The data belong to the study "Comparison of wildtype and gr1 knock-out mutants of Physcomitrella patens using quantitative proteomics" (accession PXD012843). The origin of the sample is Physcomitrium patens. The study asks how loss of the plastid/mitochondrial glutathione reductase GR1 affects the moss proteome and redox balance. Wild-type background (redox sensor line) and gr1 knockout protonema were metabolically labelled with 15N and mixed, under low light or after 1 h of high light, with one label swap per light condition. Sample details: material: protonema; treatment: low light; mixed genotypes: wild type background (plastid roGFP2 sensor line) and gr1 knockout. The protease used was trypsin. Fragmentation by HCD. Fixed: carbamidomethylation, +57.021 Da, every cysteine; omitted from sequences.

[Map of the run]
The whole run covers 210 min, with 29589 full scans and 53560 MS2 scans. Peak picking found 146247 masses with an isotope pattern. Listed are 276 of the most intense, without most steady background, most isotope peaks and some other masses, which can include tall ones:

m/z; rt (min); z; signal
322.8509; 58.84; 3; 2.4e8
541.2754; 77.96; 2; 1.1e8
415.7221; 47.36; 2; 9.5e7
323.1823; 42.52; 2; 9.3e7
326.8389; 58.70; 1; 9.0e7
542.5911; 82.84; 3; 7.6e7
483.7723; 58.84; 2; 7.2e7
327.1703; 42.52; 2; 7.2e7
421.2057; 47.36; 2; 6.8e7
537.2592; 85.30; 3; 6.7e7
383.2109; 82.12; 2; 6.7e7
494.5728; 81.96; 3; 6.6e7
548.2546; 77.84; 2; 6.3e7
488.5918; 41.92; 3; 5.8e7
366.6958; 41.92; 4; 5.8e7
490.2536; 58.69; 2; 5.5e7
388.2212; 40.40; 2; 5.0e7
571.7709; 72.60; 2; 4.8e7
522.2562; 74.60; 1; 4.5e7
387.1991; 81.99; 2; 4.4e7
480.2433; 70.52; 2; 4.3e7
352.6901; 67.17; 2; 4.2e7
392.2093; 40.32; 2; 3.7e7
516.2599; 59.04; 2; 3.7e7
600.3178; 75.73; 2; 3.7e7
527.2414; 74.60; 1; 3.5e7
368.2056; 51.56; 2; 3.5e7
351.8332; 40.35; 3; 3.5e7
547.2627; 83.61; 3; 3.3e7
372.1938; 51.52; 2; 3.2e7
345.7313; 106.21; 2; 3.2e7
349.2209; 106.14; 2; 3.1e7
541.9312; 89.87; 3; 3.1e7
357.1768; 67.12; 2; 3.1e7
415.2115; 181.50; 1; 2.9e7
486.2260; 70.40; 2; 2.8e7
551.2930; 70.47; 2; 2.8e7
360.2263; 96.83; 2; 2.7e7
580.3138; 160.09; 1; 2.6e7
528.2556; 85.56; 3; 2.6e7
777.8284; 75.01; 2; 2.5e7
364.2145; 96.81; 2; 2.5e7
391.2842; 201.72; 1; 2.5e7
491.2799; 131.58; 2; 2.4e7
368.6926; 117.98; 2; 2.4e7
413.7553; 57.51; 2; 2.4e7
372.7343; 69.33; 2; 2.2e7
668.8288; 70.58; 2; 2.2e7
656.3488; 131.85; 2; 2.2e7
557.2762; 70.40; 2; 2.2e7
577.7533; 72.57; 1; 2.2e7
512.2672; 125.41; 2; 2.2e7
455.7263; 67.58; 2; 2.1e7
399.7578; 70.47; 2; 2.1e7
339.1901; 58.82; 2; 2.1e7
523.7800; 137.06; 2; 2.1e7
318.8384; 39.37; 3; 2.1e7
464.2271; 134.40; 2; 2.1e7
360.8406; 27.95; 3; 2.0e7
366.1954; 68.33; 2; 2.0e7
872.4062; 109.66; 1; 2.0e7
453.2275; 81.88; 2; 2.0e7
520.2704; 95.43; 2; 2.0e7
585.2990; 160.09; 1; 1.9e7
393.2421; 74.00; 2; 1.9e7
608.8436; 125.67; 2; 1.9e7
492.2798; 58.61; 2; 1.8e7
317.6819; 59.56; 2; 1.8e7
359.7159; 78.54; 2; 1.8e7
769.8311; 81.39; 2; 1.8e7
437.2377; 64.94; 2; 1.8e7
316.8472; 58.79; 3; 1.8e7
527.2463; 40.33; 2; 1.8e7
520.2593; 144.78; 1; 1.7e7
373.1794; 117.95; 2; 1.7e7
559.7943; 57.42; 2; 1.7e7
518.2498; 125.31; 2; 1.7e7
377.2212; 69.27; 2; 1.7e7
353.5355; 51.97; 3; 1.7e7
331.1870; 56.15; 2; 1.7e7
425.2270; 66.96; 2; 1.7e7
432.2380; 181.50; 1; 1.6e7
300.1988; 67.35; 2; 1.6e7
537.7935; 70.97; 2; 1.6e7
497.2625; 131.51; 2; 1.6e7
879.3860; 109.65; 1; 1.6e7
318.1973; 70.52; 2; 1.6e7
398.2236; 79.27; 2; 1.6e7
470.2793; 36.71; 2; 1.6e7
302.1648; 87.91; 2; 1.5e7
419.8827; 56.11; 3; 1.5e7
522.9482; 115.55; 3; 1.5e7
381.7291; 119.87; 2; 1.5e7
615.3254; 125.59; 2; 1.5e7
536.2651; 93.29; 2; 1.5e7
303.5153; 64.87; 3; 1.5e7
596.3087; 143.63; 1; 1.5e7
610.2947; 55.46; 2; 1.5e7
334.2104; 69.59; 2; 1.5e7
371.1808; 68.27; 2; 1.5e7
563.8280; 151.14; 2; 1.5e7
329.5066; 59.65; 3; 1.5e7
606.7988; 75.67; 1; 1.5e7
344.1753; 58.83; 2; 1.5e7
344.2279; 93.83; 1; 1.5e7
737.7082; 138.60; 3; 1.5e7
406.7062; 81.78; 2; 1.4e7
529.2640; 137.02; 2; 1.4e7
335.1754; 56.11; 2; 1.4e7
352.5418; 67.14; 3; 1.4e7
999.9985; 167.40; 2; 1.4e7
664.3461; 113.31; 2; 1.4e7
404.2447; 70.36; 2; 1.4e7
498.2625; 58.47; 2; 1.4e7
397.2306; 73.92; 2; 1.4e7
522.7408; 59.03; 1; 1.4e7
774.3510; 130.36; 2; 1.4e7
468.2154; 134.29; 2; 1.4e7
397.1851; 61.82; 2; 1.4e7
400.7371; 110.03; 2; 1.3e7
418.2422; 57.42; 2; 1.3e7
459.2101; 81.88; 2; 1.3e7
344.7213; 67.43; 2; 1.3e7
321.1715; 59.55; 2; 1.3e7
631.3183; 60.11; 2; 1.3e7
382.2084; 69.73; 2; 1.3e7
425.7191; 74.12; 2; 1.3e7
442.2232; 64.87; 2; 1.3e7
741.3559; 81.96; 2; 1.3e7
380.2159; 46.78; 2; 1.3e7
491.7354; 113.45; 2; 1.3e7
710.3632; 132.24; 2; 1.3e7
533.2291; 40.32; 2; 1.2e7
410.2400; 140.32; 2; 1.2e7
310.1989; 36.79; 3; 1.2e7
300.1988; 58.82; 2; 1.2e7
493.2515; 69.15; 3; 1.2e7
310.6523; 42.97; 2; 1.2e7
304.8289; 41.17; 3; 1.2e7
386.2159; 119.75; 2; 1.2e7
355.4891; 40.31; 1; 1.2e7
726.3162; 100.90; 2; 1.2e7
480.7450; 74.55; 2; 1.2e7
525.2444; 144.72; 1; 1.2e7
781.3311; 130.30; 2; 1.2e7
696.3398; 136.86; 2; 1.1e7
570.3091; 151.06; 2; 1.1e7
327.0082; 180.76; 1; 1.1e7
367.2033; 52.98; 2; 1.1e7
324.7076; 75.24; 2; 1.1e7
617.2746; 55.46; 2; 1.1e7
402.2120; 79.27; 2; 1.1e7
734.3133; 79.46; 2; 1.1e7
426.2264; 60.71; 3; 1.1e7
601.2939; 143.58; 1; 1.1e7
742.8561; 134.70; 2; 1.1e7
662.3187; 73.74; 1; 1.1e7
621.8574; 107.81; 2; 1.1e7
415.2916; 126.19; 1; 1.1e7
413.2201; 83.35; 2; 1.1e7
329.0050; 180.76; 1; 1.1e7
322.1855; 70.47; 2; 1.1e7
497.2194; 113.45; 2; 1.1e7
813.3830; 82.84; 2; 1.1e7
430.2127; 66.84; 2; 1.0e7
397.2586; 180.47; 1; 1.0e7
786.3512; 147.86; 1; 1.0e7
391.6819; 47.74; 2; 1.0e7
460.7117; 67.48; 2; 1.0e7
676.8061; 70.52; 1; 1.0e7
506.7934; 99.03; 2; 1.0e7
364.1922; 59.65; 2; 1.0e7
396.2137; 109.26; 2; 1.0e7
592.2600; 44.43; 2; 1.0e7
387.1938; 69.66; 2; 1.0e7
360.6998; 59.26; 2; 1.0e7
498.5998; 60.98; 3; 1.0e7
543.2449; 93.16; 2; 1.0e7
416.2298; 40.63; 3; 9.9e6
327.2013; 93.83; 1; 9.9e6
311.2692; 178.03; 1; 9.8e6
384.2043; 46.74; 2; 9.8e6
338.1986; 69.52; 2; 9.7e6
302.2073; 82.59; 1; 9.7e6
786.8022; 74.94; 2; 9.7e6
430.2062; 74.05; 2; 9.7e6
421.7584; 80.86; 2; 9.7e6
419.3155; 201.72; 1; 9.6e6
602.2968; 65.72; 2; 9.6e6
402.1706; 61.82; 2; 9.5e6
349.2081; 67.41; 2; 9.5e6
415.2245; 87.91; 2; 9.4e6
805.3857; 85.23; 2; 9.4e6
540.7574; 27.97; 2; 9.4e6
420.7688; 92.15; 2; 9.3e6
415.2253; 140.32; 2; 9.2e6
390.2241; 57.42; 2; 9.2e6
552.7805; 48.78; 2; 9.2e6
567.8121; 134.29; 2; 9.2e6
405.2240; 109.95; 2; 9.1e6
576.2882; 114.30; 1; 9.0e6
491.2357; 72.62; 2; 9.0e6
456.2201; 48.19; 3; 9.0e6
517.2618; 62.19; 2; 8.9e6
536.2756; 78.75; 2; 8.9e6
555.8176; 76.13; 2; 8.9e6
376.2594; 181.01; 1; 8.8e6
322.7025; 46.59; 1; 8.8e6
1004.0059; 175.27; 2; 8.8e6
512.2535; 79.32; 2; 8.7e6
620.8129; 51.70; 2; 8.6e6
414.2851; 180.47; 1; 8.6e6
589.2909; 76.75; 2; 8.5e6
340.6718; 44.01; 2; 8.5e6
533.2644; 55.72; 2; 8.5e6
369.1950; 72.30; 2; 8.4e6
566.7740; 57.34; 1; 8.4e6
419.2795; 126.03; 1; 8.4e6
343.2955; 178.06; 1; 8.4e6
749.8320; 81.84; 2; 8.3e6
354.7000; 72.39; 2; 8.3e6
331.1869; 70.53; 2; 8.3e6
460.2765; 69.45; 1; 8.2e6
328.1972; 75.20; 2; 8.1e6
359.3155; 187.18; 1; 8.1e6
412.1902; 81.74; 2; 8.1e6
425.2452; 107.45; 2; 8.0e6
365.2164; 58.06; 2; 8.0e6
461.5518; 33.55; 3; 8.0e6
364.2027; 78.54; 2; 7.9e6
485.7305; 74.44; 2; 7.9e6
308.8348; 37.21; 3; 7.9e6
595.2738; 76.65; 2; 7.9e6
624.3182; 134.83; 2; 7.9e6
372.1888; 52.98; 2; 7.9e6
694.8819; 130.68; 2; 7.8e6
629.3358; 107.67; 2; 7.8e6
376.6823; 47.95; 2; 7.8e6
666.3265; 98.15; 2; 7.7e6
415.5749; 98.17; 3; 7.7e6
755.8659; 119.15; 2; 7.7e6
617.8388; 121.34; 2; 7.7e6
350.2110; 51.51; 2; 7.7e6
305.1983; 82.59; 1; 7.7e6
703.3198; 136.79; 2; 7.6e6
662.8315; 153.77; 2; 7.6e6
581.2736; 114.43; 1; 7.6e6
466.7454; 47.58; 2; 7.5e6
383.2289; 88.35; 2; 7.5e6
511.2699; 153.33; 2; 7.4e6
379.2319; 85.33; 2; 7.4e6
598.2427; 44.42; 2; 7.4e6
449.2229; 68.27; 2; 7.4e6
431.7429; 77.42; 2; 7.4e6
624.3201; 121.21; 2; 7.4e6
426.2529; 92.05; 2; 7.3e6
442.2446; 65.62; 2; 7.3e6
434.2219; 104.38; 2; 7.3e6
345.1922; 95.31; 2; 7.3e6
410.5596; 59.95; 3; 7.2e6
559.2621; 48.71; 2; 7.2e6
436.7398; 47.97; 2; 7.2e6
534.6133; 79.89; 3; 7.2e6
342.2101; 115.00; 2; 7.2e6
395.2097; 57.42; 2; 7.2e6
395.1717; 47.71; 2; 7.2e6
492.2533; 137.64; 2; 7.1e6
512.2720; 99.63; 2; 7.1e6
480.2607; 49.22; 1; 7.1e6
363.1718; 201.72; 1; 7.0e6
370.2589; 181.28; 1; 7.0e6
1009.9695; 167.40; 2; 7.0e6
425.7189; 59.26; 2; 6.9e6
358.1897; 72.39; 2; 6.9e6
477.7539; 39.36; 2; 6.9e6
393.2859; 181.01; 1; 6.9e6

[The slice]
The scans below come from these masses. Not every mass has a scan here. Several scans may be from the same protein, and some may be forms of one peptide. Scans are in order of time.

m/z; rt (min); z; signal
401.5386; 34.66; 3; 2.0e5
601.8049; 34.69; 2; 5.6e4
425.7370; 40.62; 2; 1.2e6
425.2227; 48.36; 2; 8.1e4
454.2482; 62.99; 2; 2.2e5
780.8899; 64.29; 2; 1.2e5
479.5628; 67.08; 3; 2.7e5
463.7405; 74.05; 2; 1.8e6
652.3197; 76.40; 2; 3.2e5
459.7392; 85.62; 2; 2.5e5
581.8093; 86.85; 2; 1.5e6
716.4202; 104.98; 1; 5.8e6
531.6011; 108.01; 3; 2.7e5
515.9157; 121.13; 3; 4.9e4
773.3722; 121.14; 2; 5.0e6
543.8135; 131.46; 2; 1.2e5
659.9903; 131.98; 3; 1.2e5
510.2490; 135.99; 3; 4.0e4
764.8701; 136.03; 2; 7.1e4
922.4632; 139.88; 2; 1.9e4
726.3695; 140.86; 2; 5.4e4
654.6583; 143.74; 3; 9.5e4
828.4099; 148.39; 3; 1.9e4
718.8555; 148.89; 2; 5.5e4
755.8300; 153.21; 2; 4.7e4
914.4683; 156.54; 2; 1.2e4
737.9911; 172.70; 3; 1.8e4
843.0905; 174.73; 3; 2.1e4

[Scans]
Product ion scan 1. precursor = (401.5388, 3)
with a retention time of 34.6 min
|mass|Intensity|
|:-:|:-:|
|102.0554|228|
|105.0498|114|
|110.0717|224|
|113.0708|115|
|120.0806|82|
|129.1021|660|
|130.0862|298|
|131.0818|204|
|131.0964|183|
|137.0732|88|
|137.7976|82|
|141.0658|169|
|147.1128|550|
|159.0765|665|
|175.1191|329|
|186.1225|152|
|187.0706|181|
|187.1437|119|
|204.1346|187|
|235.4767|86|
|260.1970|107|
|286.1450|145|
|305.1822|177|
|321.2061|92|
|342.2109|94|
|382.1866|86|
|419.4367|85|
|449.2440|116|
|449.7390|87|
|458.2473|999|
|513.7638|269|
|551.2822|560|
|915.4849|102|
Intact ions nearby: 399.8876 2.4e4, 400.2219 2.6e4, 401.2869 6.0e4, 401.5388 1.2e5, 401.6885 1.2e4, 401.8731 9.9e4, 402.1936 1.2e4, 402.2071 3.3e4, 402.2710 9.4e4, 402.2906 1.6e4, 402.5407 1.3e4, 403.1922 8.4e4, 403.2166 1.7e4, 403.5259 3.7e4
Call: TGEPLRDETGK - 99%
From: phosphoglycerate mutase (2,3-diphosphoglycerate-independent) (LOC112277448, A9TEP2)
Peak assignments: 147.11 -> y1; 204.13 -> y2; 305.18 -> y3; 915.48 -> y8; 458.25 -> y8++; 551.28 -> y10++; 159.08 -> b2; 129.10 -> y1-H2O; 130.09 -> y1-NH3; 186.12 -> y2-H2O; 449.24 -> y8-H2O++; 449.74 -> y8-NH3++; 513.76 -> y9-H2O++; 141.07 -> b2-H2O; 131.08 -> a2; 187.07 -> int GE; 102.06 -> immonium E

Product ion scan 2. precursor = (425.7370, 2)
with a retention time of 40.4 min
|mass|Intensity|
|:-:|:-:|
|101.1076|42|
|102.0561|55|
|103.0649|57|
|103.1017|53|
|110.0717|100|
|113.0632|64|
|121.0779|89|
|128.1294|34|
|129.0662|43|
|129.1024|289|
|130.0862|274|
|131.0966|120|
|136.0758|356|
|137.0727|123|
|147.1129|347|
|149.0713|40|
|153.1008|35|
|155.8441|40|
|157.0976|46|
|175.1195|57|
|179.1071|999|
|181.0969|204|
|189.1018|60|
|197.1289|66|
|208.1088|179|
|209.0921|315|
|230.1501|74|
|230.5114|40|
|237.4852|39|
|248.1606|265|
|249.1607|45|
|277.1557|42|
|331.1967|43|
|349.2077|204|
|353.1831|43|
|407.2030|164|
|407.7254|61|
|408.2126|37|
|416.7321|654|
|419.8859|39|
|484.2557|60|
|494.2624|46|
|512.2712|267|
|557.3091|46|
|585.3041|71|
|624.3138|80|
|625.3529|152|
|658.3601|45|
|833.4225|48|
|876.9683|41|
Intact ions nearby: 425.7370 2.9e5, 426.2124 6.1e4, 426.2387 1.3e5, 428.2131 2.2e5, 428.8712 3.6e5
Call: QPIYTTK - 98%
From: glutathione transferase (GSTF3, A9RSP0)
Peak assignments: 147.11 -> y1; 248.16 -> y2; 349.21 -> y3; 512.27 -> y4; 625.35 -> y5; 129.10 -> y1-H2O; 130.09 -> y1-NH3; 230.15 -> y2-H2O; 331.20 -> y3-H2O; 494.26 -> y4-H2O; 208.11 -> b2-H2O; 209.09 -> b2-NH3; 484.26 -> b4-H2O; 585.30 -> b5-H2O; 416.73 -> precursor-H2O++; 249.16 -> int IY-CO; 277.16 -> int IY; 101.11 -> immonium K; 136.08 -> immonium Y

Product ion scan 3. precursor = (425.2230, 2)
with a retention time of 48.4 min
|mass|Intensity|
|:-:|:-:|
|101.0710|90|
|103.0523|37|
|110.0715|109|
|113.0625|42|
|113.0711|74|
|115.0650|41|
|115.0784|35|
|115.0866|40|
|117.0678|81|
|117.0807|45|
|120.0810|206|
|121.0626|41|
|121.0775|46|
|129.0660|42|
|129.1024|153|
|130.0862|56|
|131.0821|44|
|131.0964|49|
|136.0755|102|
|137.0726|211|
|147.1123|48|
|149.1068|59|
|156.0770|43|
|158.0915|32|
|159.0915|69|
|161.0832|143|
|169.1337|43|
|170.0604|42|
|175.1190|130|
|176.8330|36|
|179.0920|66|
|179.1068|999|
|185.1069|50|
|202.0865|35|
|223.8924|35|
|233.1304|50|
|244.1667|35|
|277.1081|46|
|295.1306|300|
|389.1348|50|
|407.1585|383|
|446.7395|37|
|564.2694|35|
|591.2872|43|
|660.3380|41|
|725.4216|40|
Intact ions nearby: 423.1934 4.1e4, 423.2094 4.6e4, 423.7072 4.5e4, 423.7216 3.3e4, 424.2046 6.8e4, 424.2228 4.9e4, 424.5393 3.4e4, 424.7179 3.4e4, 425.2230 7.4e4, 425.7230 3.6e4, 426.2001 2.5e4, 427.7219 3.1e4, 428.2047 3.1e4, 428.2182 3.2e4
Call: unknown

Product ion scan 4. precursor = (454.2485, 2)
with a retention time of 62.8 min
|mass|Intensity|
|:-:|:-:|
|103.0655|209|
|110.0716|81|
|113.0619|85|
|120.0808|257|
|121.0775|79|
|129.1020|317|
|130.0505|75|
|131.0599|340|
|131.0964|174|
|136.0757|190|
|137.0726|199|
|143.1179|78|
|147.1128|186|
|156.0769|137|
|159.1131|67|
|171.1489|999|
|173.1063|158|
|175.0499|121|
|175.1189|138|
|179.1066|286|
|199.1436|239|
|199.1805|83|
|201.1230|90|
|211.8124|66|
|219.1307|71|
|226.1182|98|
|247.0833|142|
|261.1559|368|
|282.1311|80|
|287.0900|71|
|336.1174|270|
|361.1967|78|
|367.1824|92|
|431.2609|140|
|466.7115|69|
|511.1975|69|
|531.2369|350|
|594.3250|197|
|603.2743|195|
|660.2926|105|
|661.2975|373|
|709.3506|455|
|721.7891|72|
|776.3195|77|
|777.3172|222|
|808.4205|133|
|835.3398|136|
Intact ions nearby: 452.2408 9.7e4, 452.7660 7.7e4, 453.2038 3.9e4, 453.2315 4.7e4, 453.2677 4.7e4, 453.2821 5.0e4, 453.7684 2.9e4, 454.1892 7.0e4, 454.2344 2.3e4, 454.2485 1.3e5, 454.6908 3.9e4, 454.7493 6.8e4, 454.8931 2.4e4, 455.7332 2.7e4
Call: VVDYGINK - 99%
From: Complex III subunit 9 (LOC112289007, A9RVX0)
Peak assignments: 147.11 -> y1; 261.16 -> y2; 431.26 -> y4; 594.33 -> y5; 709.35 -> y6; 808.42 -> y7; 199.14 -> b2; 129.10 -> y1-H2O; 171.15 -> a2; 336.12 -> int DYG; 136.08 -> immonium Y

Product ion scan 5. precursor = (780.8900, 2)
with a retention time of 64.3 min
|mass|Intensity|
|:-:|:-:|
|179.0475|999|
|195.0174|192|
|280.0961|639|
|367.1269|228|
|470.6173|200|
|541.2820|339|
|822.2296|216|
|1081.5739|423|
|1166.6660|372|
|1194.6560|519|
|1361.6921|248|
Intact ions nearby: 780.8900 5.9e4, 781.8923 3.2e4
Call: EKRPVNEEVISTC - 90%
From: glutathione transferase (GSTF3, A9RSP0)
Peak assignments: 179.05 -> y1; 280.10 -> y2; 367.13 -> y3; 1081.57 -> b9; 541.28 -> b9++; 1194.66 -> b10

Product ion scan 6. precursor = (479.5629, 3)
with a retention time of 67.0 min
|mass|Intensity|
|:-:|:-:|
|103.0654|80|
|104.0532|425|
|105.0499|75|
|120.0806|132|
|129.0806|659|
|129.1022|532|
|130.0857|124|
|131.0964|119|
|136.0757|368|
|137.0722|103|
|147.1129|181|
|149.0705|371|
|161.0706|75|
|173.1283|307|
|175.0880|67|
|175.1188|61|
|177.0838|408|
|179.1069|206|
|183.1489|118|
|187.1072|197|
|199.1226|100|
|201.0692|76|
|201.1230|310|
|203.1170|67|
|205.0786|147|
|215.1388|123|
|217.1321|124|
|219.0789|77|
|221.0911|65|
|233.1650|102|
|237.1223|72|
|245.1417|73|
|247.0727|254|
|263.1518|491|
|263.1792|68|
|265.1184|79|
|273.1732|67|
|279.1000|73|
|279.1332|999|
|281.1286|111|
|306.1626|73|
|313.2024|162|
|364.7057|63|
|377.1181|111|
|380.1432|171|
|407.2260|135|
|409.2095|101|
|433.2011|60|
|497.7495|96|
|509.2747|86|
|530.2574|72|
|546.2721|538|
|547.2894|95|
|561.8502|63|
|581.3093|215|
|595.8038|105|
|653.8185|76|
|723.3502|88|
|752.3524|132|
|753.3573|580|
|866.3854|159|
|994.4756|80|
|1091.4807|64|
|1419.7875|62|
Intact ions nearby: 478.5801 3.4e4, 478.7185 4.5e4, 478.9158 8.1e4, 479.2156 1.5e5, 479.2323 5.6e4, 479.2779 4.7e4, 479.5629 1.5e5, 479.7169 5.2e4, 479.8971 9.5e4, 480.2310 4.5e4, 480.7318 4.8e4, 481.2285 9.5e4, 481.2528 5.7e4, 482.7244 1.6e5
Call: MDVPKDENTPYK - 99%
From: Geranylgeranyl diphosphate reductase, chloroplastic (LOC112296001, A9RPK3)
Peak assignments: 147.11 -> y1; 407.23 -> y3; 866.39 -> y7; 994.48 -> y8; 497.75 -> y8++; 546.27 -> y9++; 595.80 -> y10++; 247.07 -> b2; 129.10 -> y1-H2O; 130.09 -> y1-NH3; 219.08 -> a2; 104.05 -> immonium M; 136.08 -> immonium Y

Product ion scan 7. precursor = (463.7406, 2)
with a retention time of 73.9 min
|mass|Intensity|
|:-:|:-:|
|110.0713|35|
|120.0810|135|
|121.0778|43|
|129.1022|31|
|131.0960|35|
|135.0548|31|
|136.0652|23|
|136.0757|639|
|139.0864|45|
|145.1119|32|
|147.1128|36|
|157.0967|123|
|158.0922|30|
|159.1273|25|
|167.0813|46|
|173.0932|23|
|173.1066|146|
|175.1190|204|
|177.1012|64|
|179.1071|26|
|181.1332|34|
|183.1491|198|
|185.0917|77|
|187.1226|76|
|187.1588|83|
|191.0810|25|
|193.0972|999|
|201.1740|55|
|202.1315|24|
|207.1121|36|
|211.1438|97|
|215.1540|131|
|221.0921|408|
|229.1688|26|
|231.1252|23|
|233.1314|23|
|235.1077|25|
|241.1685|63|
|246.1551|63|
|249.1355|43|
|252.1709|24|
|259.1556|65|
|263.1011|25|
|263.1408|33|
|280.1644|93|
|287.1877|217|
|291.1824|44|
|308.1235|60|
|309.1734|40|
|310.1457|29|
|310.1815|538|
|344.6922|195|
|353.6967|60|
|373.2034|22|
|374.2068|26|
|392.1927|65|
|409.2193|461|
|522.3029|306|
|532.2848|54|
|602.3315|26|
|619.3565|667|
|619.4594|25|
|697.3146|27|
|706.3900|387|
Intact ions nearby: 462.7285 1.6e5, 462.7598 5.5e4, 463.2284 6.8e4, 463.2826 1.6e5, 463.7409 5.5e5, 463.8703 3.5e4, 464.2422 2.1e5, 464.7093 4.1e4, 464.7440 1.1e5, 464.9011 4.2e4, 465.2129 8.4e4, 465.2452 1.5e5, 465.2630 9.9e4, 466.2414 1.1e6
Call: GYSPIYAR - 99%
From: Photosystem II 10 kDa polypeptide, chloroplastic (LOC112293479, A0A7I4B428)
Peak assignments: 175.12 -> y1; 246.16 -> y2; 409.22 -> y3; 522.30 -> y4; 619.36 -> y5; 310.18 -> y5++; 706.39 -> y6; 353.70 -> y6++; 221.09 -> b2; 308.12 -> b3; 158.09 -> y1-NH3; 392.19 -> y3-NH3; 602.33 -> y5-NH3; 344.69 -> y6-H2O++; 193.10 -> a2; 157.10 -> int SP-CO; 167.08 -> int SP-H2O; 183.15 -> int PI-CO; 185.09 -> int SP; 207.11 -> int YA-CO; 211.14 -> int PI; 235.11 -> int YA; 374.21 -> int PIY; 136.08 -> immonium Y

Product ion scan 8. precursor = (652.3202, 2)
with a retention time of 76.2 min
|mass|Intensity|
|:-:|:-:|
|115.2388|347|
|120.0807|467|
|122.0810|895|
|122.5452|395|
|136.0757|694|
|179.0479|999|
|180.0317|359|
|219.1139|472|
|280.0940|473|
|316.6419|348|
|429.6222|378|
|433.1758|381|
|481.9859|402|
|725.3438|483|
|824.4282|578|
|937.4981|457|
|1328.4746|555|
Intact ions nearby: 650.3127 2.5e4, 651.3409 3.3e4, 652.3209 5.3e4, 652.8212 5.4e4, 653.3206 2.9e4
Against scan 5, the neutral mass is about 257.14 Da lighter. The peaks in common include that scan's y1 and y2. Shifted by that mass: that scan's b9 to 824.43 (b7 here), b10 to 937.50 (b8 here).
Call: RPVNEEVISTC - 99%
From: glutathione transferase (GSTF3, A9RSP0)
Peak assignments: 179.05 -> y1; 280.09 -> y2; 725.34 -> b6; 824.43 -> b7; 937.50 -> b8

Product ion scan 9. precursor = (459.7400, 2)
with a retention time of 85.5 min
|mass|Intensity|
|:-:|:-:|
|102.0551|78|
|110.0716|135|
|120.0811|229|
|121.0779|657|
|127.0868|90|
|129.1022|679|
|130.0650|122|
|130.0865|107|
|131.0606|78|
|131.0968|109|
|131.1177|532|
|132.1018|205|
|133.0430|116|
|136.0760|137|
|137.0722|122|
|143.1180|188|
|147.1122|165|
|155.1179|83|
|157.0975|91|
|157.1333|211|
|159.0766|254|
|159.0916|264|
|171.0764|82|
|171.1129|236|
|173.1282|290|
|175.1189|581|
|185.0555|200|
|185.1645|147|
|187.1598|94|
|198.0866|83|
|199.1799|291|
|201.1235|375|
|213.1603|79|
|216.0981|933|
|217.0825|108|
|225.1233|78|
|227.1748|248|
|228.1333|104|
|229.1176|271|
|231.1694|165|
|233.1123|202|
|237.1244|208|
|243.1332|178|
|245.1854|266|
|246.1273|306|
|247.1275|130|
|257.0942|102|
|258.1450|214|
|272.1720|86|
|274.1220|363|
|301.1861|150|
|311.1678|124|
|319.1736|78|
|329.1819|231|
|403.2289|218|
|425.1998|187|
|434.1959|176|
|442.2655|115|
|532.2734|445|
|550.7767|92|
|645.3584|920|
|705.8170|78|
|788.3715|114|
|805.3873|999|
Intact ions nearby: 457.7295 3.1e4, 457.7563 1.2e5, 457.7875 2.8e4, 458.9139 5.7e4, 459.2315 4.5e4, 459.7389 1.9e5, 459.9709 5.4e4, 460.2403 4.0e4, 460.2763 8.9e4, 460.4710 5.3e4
Call: ICLEVER - 95%
From: UspA domain-containing protein (LOC112294056, A0A2K1J435)
Peak assignments: 175.12 -> y1; 403.23 -> y3; 532.27 -> y4; 645.36 -> y5; 805.39 -> y6; 274.12 -> b2; 246.13 -> a2; 102.06 -> immonium E; 133.04 -> immonium C(cam)

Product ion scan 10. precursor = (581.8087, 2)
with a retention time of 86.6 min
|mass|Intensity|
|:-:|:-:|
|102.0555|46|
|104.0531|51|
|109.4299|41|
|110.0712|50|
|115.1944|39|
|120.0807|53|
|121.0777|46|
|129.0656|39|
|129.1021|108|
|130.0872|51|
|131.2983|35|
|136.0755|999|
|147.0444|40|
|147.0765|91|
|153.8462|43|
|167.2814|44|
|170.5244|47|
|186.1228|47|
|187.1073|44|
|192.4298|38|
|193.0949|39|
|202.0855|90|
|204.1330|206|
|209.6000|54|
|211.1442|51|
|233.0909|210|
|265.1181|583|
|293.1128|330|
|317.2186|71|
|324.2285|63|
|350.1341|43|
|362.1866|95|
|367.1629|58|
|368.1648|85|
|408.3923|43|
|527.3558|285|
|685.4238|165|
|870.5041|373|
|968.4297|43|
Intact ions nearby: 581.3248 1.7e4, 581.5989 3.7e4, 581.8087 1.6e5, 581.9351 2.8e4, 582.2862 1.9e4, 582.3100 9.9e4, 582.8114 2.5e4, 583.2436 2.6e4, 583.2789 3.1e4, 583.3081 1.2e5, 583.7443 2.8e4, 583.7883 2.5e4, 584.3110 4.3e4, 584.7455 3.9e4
Call: YEGQGTPLLGK - 99%
From: glutathione transferase (GSTF3, A9RSP0)
Peak assignments: 204.13 -> y2; 317.22 -> y3; 527.36 -> y5; 685.42 -> y7; 870.50 -> y9; 293.11 -> b2; 350.13 -> b3; 129.10 -> y1-H2O; 130.09 -> y1-NH3; 186.12 -> y2-H2O; 187.11 -> y2-NH3; 265.12 -> a2; 211.14 -> int PL; 324.23 -> int PLL; 102.06 -> immonium E; 136.08 -> immonium Y

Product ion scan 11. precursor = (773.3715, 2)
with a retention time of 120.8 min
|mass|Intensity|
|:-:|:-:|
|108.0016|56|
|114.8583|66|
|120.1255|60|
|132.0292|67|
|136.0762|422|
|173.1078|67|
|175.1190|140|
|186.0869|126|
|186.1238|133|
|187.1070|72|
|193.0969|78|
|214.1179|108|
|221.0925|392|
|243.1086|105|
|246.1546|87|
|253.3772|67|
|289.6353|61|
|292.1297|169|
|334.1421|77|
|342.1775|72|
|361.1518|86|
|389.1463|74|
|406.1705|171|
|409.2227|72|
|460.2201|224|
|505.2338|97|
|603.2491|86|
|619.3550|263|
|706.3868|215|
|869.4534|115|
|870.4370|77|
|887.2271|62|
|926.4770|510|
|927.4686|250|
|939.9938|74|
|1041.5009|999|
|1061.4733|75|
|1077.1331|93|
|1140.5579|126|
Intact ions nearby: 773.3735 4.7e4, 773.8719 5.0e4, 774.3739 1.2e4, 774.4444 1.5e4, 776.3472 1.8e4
Against scan 7, this peptide measures about 619.26 Da heavier. Recurring here: that scan's y1, y2, y3, y5 and y6.
Call: YGANVDGYSPIYAR - 99%
From: Photosystem II 10 kDa polypeptide, chloroplastic (LOC112293479, A0A7I4B428)
Peak assignments: 175.12 -> y1; 246.15 -> y2; 409.22 -> y3; 619.36 -> y5; 706.39 -> y6; 869.45 -> y7; 926.48 -> y8; 1041.50 -> y9; 1140.56 -> y10; 221.09 -> b2; 292.13 -> b3; 406.17 -> b4; 505.23 -> b5; 389.15 -> b4-NH3; 603.25 -> b6-NH3; 193.10 -> a2; 186.09 -> int AN; 186.12 -> int NV-CO; 214.12 -> int NV; 243.11 -> int GAN; 342.18 -> int GANV; 136.08 -> immonium Y

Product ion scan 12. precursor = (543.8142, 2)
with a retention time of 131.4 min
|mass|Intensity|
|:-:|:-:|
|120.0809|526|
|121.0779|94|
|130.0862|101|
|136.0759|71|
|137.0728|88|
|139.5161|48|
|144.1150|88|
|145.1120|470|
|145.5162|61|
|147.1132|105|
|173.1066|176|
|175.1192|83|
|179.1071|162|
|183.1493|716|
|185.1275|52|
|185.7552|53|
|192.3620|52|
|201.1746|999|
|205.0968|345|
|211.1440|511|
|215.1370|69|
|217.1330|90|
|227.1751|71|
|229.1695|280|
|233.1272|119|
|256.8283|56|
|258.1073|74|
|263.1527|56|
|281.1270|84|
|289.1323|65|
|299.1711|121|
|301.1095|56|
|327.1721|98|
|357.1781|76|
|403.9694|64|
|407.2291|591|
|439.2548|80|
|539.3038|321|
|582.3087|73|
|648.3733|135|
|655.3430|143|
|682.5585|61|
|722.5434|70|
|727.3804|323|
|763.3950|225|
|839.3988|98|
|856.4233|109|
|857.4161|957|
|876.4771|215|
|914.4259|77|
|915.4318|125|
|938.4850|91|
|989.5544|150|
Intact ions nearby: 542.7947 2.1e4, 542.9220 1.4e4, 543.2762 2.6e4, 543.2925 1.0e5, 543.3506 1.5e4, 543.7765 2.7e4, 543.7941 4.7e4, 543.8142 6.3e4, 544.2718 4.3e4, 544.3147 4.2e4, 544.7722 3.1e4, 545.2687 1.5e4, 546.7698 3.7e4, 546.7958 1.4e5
Call: PLLDAGIPYK - 99%
From: UspA domain-containing protein (LOC112294056, A0A2K1J435)
Peak assignments: 147.11 -> y1; 407.23 -> y3; 648.37 -> y6; 763.40 -> y7; 876.48 -> y8; 989.55 -> y9; 211.14 -> b2; 439.25 -> b4; 130.09 -> y1-NH3; 183.15 -> a2; 357.18 -> int LDAG; 136.08 -> immonium Y

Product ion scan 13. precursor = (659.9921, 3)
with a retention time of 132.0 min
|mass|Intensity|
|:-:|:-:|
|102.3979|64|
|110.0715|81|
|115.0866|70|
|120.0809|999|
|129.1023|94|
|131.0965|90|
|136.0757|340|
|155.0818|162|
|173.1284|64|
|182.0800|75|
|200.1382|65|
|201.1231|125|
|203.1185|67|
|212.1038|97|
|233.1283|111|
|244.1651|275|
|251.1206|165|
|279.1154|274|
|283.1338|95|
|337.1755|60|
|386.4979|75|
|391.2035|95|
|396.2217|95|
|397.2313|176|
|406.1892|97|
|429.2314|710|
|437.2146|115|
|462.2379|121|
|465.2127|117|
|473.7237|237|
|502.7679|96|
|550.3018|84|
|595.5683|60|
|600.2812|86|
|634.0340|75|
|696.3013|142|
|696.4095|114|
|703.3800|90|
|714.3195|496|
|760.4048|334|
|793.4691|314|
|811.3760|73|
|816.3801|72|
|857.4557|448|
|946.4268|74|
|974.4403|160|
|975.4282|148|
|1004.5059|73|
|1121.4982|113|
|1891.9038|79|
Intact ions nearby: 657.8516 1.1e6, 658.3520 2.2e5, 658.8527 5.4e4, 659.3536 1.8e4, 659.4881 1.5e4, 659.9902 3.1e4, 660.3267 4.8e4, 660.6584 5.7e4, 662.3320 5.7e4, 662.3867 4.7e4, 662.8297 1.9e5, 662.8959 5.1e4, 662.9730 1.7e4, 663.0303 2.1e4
Call: EGLHYNPYFPGGAIAM[+15.9949]PK - 99%
From: Cytochrome c domain-containing protein (LOC112285102, A0A2K1KBX7)
Peak assignments: 244.17 -> y2; 391.20 -> y3; 462.24 -> y4; 703.38 -> y7; 760.40 -> y8; 857.46 -> y9; 429.23 -> y9++; 502.77 -> y10++; 437.21 -> b4; 600.28 -> b5; 714.32 -> b6; 811.38 -> b7; 406.19 -> b7++; 974.44 -> b8; 1121.50 -> b9; 129.10 -> y1-H2O; 696.41 -> y8-CH4SO; 397.23 -> y9-CH4SO++; 696.30 -> b6-H2O; 155.08 -> int PG; 212.10 -> int NP; 396.22 -> int PGGAI; 465.21 -> int YFPG; 110.07 -> immonium H; 120.08 -> immonium F; 136.08 -> immonium Y

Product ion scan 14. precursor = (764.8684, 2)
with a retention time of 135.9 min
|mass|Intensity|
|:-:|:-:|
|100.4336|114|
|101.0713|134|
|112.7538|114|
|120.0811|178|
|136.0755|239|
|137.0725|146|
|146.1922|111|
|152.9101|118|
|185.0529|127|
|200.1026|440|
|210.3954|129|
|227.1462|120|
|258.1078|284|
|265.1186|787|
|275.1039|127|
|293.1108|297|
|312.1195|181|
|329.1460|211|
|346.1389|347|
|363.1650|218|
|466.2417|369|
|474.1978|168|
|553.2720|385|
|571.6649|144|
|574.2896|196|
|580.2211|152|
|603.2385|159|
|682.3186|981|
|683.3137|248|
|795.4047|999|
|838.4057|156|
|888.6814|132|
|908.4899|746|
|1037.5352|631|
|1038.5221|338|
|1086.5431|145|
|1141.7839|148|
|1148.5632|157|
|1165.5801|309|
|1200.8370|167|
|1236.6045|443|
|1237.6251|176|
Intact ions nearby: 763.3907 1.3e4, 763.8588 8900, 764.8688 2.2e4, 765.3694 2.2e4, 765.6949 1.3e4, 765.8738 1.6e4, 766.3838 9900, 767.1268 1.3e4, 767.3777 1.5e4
Call: EYAQELIESGSFR - 99%
From: 1-deoxy-D-xylulose-5-phosphate reductoisomerase (LOC112285992, A0A7I4EFQ0)
Peak assignments: 466.24 -> y4; 553.27 -> y5; 682.32 -> y6; 795.40 -> y7; 908.49 -> y8; 1037.54 -> y9; 1165.58 -> y10; 1236.60 -> y11; 293.11 -> b2; 1148.56 -> y10-NH3; 574.29 -> y10-H2O++; 275.10 -> b2-H2O; 346.14 -> b3-H2O; 474.20 -> b4-H2O; 603.24 -> b5-H2O; 265.12 -> a2; 200.10 -> int AQ; 258.11 -> int QE; 329.15 -> int AQE; 363.17 -> int YAQ; 101.07 -> immonium Q; 120.08 -> immonium F; 136.08 -> immonium Y

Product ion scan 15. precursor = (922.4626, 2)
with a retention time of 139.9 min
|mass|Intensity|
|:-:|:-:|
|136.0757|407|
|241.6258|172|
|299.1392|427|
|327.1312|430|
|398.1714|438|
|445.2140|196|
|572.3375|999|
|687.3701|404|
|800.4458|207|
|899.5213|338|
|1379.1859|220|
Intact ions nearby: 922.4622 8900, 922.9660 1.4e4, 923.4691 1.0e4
Call: YYAAESM[+15.9949]LVLDPVTQK - 90%
From: Divinyl chlorophyllide a 8-vinyl-reductase, chloroplastic (LOC112284586, A9SY59)
Peak assignments: 572.34 -> y5; 687.37 -> y6; 800.45 -> y7; 899.52 -> y8; 327.13 -> b2; 398.17 -> b3; 299.14 -> a2; 136.08 -> immonium Y

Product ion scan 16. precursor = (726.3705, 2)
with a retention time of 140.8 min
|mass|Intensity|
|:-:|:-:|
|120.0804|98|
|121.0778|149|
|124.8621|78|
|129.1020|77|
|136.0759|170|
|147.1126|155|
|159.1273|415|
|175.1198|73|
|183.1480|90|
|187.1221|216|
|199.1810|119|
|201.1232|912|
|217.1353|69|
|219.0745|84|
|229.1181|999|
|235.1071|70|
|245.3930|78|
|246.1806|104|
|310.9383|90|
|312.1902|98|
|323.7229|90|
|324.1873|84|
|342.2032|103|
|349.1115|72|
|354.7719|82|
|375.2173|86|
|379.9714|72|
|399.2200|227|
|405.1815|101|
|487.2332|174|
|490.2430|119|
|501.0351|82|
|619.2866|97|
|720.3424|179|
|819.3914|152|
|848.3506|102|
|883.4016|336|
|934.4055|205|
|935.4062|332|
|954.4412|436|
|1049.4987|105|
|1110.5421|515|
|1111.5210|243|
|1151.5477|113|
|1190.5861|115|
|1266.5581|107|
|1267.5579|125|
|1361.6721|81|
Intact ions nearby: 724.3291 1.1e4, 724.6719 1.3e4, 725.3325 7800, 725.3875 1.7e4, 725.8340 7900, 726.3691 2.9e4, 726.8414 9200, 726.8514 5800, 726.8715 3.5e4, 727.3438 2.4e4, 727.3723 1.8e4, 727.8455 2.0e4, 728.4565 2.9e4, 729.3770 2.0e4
Call: DLIGVAYTEDEVK - 99%
From: Cytochrome c domain-containing protein (LOC112285102, A0A2K1KBX7)
Peak assignments: 147.11 -> y1; 246.18 -> y2; 375.22 -> y3; 490.24 -> y4; 619.29 -> y5; 720.34 -> y6; 883.40 -> y7; 954.44 -> y8; 1110.54 -> y10; 229.12 -> b2; 342.20 -> b3; 399.22 -> b4; 129.10 -> y1-H2O; 324.19 -> b3-H2O; 201.12 -> a2; 235.11 -> int AY; 136.08 -> immonium Y

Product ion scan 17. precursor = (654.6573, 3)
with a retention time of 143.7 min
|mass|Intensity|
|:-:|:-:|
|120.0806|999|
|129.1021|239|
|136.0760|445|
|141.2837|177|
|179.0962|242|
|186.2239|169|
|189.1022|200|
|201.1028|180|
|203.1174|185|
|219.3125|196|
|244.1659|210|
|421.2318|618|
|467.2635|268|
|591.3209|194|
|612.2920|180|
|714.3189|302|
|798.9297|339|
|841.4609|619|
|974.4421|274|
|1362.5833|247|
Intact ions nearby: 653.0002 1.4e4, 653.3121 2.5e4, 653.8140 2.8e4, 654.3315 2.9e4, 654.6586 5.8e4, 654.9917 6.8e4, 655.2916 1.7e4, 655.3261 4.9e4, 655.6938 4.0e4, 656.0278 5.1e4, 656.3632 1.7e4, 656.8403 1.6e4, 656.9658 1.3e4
Compared with scan 13, the neutral mass is about 16.00 Da lighter. Shared peaks include that scan's b6, b8 and y2. Moved by the same mass, divided by the ion's charge: that scan's y9 to 841.46, y9++ to 421.23.
Call: EGLHYNPYFPGGAIAMPK - 60%; or something else - 40%
From: Cytochrome c domain-containing protein (LOC112285102, A0A2K1KBX7), if the peptide is right
Peak assignments: 244.17 -> y2; 841.46 -> y9; 421.23 -> y9++; 714.32 -> b6; 974.44 -> b8; 129.10 -> y1-H2O; 467.26 -> int PGGAIA; 120.08 -> immonium F; 136.08 -> immonium Y

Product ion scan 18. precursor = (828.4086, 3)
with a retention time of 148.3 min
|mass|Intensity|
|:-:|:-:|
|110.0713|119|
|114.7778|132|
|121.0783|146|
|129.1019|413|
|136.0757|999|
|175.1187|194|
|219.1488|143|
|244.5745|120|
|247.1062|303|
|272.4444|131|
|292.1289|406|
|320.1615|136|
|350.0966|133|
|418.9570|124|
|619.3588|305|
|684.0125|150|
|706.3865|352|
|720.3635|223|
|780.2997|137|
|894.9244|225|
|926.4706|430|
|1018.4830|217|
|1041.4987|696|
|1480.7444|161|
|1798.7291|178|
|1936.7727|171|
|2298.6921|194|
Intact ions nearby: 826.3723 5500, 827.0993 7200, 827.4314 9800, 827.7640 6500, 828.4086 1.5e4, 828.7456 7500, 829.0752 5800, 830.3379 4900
Call: GVYQFVDKYGANVDGYSPIYAR selected as M+1 - 85%; or something else - 15%
From: Photosystem II 10 kDa polypeptide, chloroplastic (LOC112293479, A0A7I4B428)
Peak assignments: 175.12 -> y1; 619.36 -> y5; 706.39 -> y6; 926.47 -> y8; 1041.50 -> y9; 894.92 -> y16++; 320.16 -> b3; 129.10 -> a2; 292.13 -> int YQ; 136.08 -> immonium Y

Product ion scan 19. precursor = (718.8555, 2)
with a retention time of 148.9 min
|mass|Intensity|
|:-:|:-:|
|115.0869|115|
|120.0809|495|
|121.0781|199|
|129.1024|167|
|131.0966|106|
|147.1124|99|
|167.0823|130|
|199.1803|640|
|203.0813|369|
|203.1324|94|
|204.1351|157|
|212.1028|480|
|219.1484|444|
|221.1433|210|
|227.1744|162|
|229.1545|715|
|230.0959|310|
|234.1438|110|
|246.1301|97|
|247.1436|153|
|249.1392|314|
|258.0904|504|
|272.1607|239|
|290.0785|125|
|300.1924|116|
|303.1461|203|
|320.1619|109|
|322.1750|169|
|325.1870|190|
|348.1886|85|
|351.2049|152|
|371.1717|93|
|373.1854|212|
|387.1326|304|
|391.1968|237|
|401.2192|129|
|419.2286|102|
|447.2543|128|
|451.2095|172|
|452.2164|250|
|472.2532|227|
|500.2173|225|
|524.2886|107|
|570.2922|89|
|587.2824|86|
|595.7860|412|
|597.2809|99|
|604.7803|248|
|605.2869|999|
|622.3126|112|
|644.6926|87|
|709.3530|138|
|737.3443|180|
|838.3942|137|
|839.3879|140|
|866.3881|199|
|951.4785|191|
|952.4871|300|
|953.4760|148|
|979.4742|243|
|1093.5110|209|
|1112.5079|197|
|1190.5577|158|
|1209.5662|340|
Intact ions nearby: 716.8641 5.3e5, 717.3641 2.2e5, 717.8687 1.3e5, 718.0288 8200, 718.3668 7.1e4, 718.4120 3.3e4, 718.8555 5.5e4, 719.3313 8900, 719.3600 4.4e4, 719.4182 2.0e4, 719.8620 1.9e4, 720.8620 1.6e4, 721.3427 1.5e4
Call: VFPNLEDAAEFGK - 99%
From: Divinyl chlorophyllide a 8-vinyl-reductase, chloroplastic (LOC112284586, A9SY59)
Peak assignments: 147.11 -> y1; 204.14 -> y2; 351.20 -> y3; 622.31 -> y6; 737.34 -> y7; 866.39 -> y8; 979.47 -> y9; 1093.51 -> y10; 1190.56 -> y11; 595.79 -> y11++; 247.14 -> b2; 129.10 -> y1-H2O; 605.29 -> y6-NH3; 303.15 -> y6-NH3++; 219.15 -> a2; 325.19 -> int PNL; 472.25 -> int FPNL; 120.08 -> immonium F

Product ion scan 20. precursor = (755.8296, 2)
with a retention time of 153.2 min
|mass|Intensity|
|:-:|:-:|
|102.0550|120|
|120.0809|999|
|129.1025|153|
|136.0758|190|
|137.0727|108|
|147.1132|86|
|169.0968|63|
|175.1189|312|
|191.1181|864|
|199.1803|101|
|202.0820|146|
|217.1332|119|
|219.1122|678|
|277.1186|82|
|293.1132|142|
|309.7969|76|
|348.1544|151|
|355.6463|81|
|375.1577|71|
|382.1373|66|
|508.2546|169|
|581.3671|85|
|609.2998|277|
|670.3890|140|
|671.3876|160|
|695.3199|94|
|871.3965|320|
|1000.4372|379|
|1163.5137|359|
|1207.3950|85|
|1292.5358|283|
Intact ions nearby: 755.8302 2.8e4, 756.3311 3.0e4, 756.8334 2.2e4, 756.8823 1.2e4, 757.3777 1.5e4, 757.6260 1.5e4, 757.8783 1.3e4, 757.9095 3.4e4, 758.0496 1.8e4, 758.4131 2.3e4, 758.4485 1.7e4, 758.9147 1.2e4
Call: AFEYEDFTAFDR - 99%
From: phosphoglycerate mutase (2,3-diphosphoglycerate-independent) (LOC112277448, A9TEP2)
Peak assignments: 175.12 -> y1; 508.25 -> y4; 609.30 -> y5; 871.40 -> y7; 1000.44 -> y8; 1163.51 -> y9; 1292.54 -> y10; 219.11 -> b2; 348.15 -> b3; 191.12 -> a2; 277.12 -> int FE; 293.11 -> int EY; 102.06 -> immonium E; 120.08 -> immonium F; 136.08 -> immonium Y

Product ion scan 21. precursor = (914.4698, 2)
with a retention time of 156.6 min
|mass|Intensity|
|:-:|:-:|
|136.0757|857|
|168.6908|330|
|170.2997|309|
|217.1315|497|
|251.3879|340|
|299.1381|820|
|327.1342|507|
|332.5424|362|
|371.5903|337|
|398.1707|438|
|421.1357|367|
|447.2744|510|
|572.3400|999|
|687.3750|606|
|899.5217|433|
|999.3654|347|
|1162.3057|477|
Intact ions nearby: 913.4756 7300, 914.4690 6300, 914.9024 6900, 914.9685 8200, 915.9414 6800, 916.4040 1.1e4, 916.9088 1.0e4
Compared with scan 15, this peptide measures about 15.99 Da lighter. Shared peaks include that scan's b2, b3, y5, y6 and y8.
Call: YYAAESMLVLDPVTQK - 90%
From: Divinyl chlorophyllide a 8-vinyl-reductase, chloroplastic (LOC112284586, A9SY59)
Peak assignments: 572.34 -> y5; 687.38 -> y6; 899.52 -> y8; 327.13 -> b2; 398.17 -> b3; 299.14 -> a2; 136.08 -> immonium Y

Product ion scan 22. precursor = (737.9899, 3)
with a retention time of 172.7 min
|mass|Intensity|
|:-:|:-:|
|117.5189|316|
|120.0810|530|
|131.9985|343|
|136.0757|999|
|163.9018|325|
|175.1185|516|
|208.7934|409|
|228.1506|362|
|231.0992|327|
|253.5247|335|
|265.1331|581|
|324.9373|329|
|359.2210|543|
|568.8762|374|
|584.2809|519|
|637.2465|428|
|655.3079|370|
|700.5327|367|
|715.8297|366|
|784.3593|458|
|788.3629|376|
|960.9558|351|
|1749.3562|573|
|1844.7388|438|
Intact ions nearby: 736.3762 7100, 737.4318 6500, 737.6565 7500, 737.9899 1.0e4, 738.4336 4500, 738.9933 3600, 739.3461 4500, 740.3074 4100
Call: YDADATPGYGSDTLEAFFDR selected as M+1 - 90%
From: Divinyl chlorophyllide a 8-vinyl-reductase, chloroplastic (LOC112284586, A9SY59)
Peak assignments: 175.12 -> y1; 584.28 -> y4; 784.36 -> y6; 637.25 -> b6; 120.08 -> immonium F; 136.08 -> immonium Y

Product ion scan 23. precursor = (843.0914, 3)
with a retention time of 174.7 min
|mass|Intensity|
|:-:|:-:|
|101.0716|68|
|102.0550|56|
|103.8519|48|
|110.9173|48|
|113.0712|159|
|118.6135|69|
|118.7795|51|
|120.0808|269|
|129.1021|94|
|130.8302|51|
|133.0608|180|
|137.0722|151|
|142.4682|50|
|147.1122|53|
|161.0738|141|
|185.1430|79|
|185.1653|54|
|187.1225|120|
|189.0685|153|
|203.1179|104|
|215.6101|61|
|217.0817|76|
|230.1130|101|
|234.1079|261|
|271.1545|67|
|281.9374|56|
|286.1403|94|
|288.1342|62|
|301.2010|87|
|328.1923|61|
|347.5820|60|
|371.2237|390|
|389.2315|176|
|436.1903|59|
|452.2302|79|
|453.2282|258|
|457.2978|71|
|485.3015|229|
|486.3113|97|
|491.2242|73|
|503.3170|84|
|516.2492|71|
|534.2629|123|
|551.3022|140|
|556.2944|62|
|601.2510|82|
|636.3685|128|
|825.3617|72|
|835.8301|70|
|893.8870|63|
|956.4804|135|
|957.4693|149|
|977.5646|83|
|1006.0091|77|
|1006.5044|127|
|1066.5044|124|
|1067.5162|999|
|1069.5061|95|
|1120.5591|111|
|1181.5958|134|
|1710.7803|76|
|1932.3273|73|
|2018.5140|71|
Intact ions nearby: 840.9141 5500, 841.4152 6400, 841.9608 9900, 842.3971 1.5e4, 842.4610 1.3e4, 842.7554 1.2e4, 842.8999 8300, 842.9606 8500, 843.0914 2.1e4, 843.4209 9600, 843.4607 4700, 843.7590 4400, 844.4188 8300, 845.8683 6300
Call: GMVDLVTETDKACEDLIFTQLK selected as M+1 - 90%
From: Inositol-1-monophosphatase (LOC112275224, A9TNR4)
Peak assignments: 147.11 -> y1; 636.37 -> y5; 977.56 -> y8; 956.48 -> y16++; 1006.01 -> y17++; 189.07 -> b2; 288.13 -> b3; 516.25 -> b5; 129.10 -> y1-H2O; 371.22 -> y3-NH3; 161.07 -> a2; 101.07 -> immonium Q; 102.06 -> immonium E; 120.08 -> immonium F; 1006.50 -> y17++ M+1

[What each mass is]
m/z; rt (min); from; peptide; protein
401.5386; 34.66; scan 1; TGEPLRDETGK; phosphoglycerate mutase (2,3-diphosphoglycerate-independent) (A9TEP2)
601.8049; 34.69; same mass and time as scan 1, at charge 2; TGEPLRDETGK; phosphoglycerate mutase (2,3-diphosphoglycerate-independent) (A9TEP2)
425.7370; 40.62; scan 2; QPIYTTK; GSTF3
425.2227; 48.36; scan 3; unlabelled; -
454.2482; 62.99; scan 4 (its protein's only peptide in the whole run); VVDYGINK; Complex III subunit 9 (A9RVX0) (rests on one peptide)
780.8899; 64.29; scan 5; EKRPVNEEVISTC; GSTF3
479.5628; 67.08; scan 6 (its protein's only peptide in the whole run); MDVPKDENTPYK; Geranylgeranyl diphosphate reductase, chloroplastic (A9RPK3) (rests on one peptide)
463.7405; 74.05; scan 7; GYSPIYAR; Photosystem II 10 kDa polypeptide, chloroplastic (A0A7I4B428)
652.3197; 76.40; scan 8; RPVNEEVISTC; GSTF3
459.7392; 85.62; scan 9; ICLEVER; UspA domain-containing protein (A0A2K1J435)
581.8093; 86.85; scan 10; YEGQGTPLLGK; GSTF3
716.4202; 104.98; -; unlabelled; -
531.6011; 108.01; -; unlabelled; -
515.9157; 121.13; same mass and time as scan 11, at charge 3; YGANVDGYSPIYAR; Photosystem II 10 kDa polypeptide, chloroplastic (A0A7I4B428)
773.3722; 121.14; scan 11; YGANVDGYSPIYAR; Photosystem II 10 kDa polypeptide, chloroplastic (A0A7I4B428)
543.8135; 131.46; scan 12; PLLDAGIPYK; UspA domain-containing protein (A0A2K1J435)
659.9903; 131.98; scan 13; EGLHYNPYFPGGAIAM[+15.9949]PK; Cytochrome c domain-containing protein (A0A2K1KBX7)
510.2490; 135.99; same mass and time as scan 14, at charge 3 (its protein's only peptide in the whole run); EYAQELIESGSFR; 1-deoxy-D-xylulose-5-phosphate reductoisomerase (A0A7I4EFQ0) (rests on one peptide)
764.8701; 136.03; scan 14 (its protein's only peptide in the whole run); EYAQELIESGSFR; 1-deoxy-D-xylulose-5-phosphate reductoisomerase (A0A7I4EFQ0) (rests on one peptide)
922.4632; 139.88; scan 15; YYAAESM[+15.9949]LVLDPVTQK; Divinyl chlorophyllide a 8-vinyl-reductase, chloroplastic (A9SY59)
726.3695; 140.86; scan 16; DLIGVAYTEDEVK; Cytochrome c domain-containing protein (A0A2K1KBX7)
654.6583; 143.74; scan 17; EGLHYNPYFPGGAIAMPK (uncertain); Cytochrome c domain-containing protein (A0A2K1KBX7), if the peptide is right
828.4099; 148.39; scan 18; GVYQFVDKYGANVDGYSPIYAR selected as M+1; Photosystem II 10 kDa polypeptide, chloroplastic (A0A7I4B428)
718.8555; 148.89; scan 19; VFPNLEDAAEFGK; Divinyl chlorophyllide a 8-vinyl-reductase, chloroplastic (A9SY59)
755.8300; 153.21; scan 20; AFEYEDFTAFDR; phosphoglycerate mutase (2,3-diphosphoglycerate-independent) (A9TEP2)
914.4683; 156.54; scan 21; YYAAESMLVLDPVTQK; Divinyl chlorophyllide a 8-vinyl-reductase, chloroplastic (A9SY59)
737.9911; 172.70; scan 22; YDADATPGYGSDTLEAFFDR selected as M+1; Divinyl chlorophyllide a 8-vinyl-reductase, chloroplastic (A9SY59)
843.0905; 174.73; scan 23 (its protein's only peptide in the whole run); GMVDLVTETDKACEDLIFTQLK selected as M+1; Inositol-1-monophosphatase (A9TNR4) (rests on one peptide)

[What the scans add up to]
- Scans 1 and 20: 2 peptides of phosphoglycerate mutase (2,3-diphosphoglycerate-independent) (LOC112277448, A9TEP2). These scans cover residues 300-311 and 487-497 of its 560 residues.
- Scans 2, 5, 8 and 10: 4 peptides of glutathione transferase (GSTF3, A9RSP0). These scans cover residues 45-51, 81-91 and 127-139 of its 222 residues.
- Scans 7, 11 and 18: 3 peptides of Photosystem II 10 kDa polypeptide, chloroplastic (LOC112293479, A0A7I4B428). These scans cover residues 113-134 of its 177 residues.
- Scans 9 and 12: 2 peptides of UspA domain-containing protein (LOC112294056, A0A2K1J435). These scans cover residues 99-108 and 121-127 of its 219 residues.
- Scans 13 and 16: 2 peptides of Cytochrome c domain-containing protein (LOC112285102, A0A2K1KBX7). These scans cover residues 131-143 and 226-243 of its 322 residues. Scan 17 may belong here too.
- Scans 15, 19, 21 and 22: 3 peptides of Divinyl chlorophyllide a 8-vinyl-reductase, chloroplastic (LOC112284586, A9SY59). These scans cover residues 362-374 and 378-413 of its 432 residues.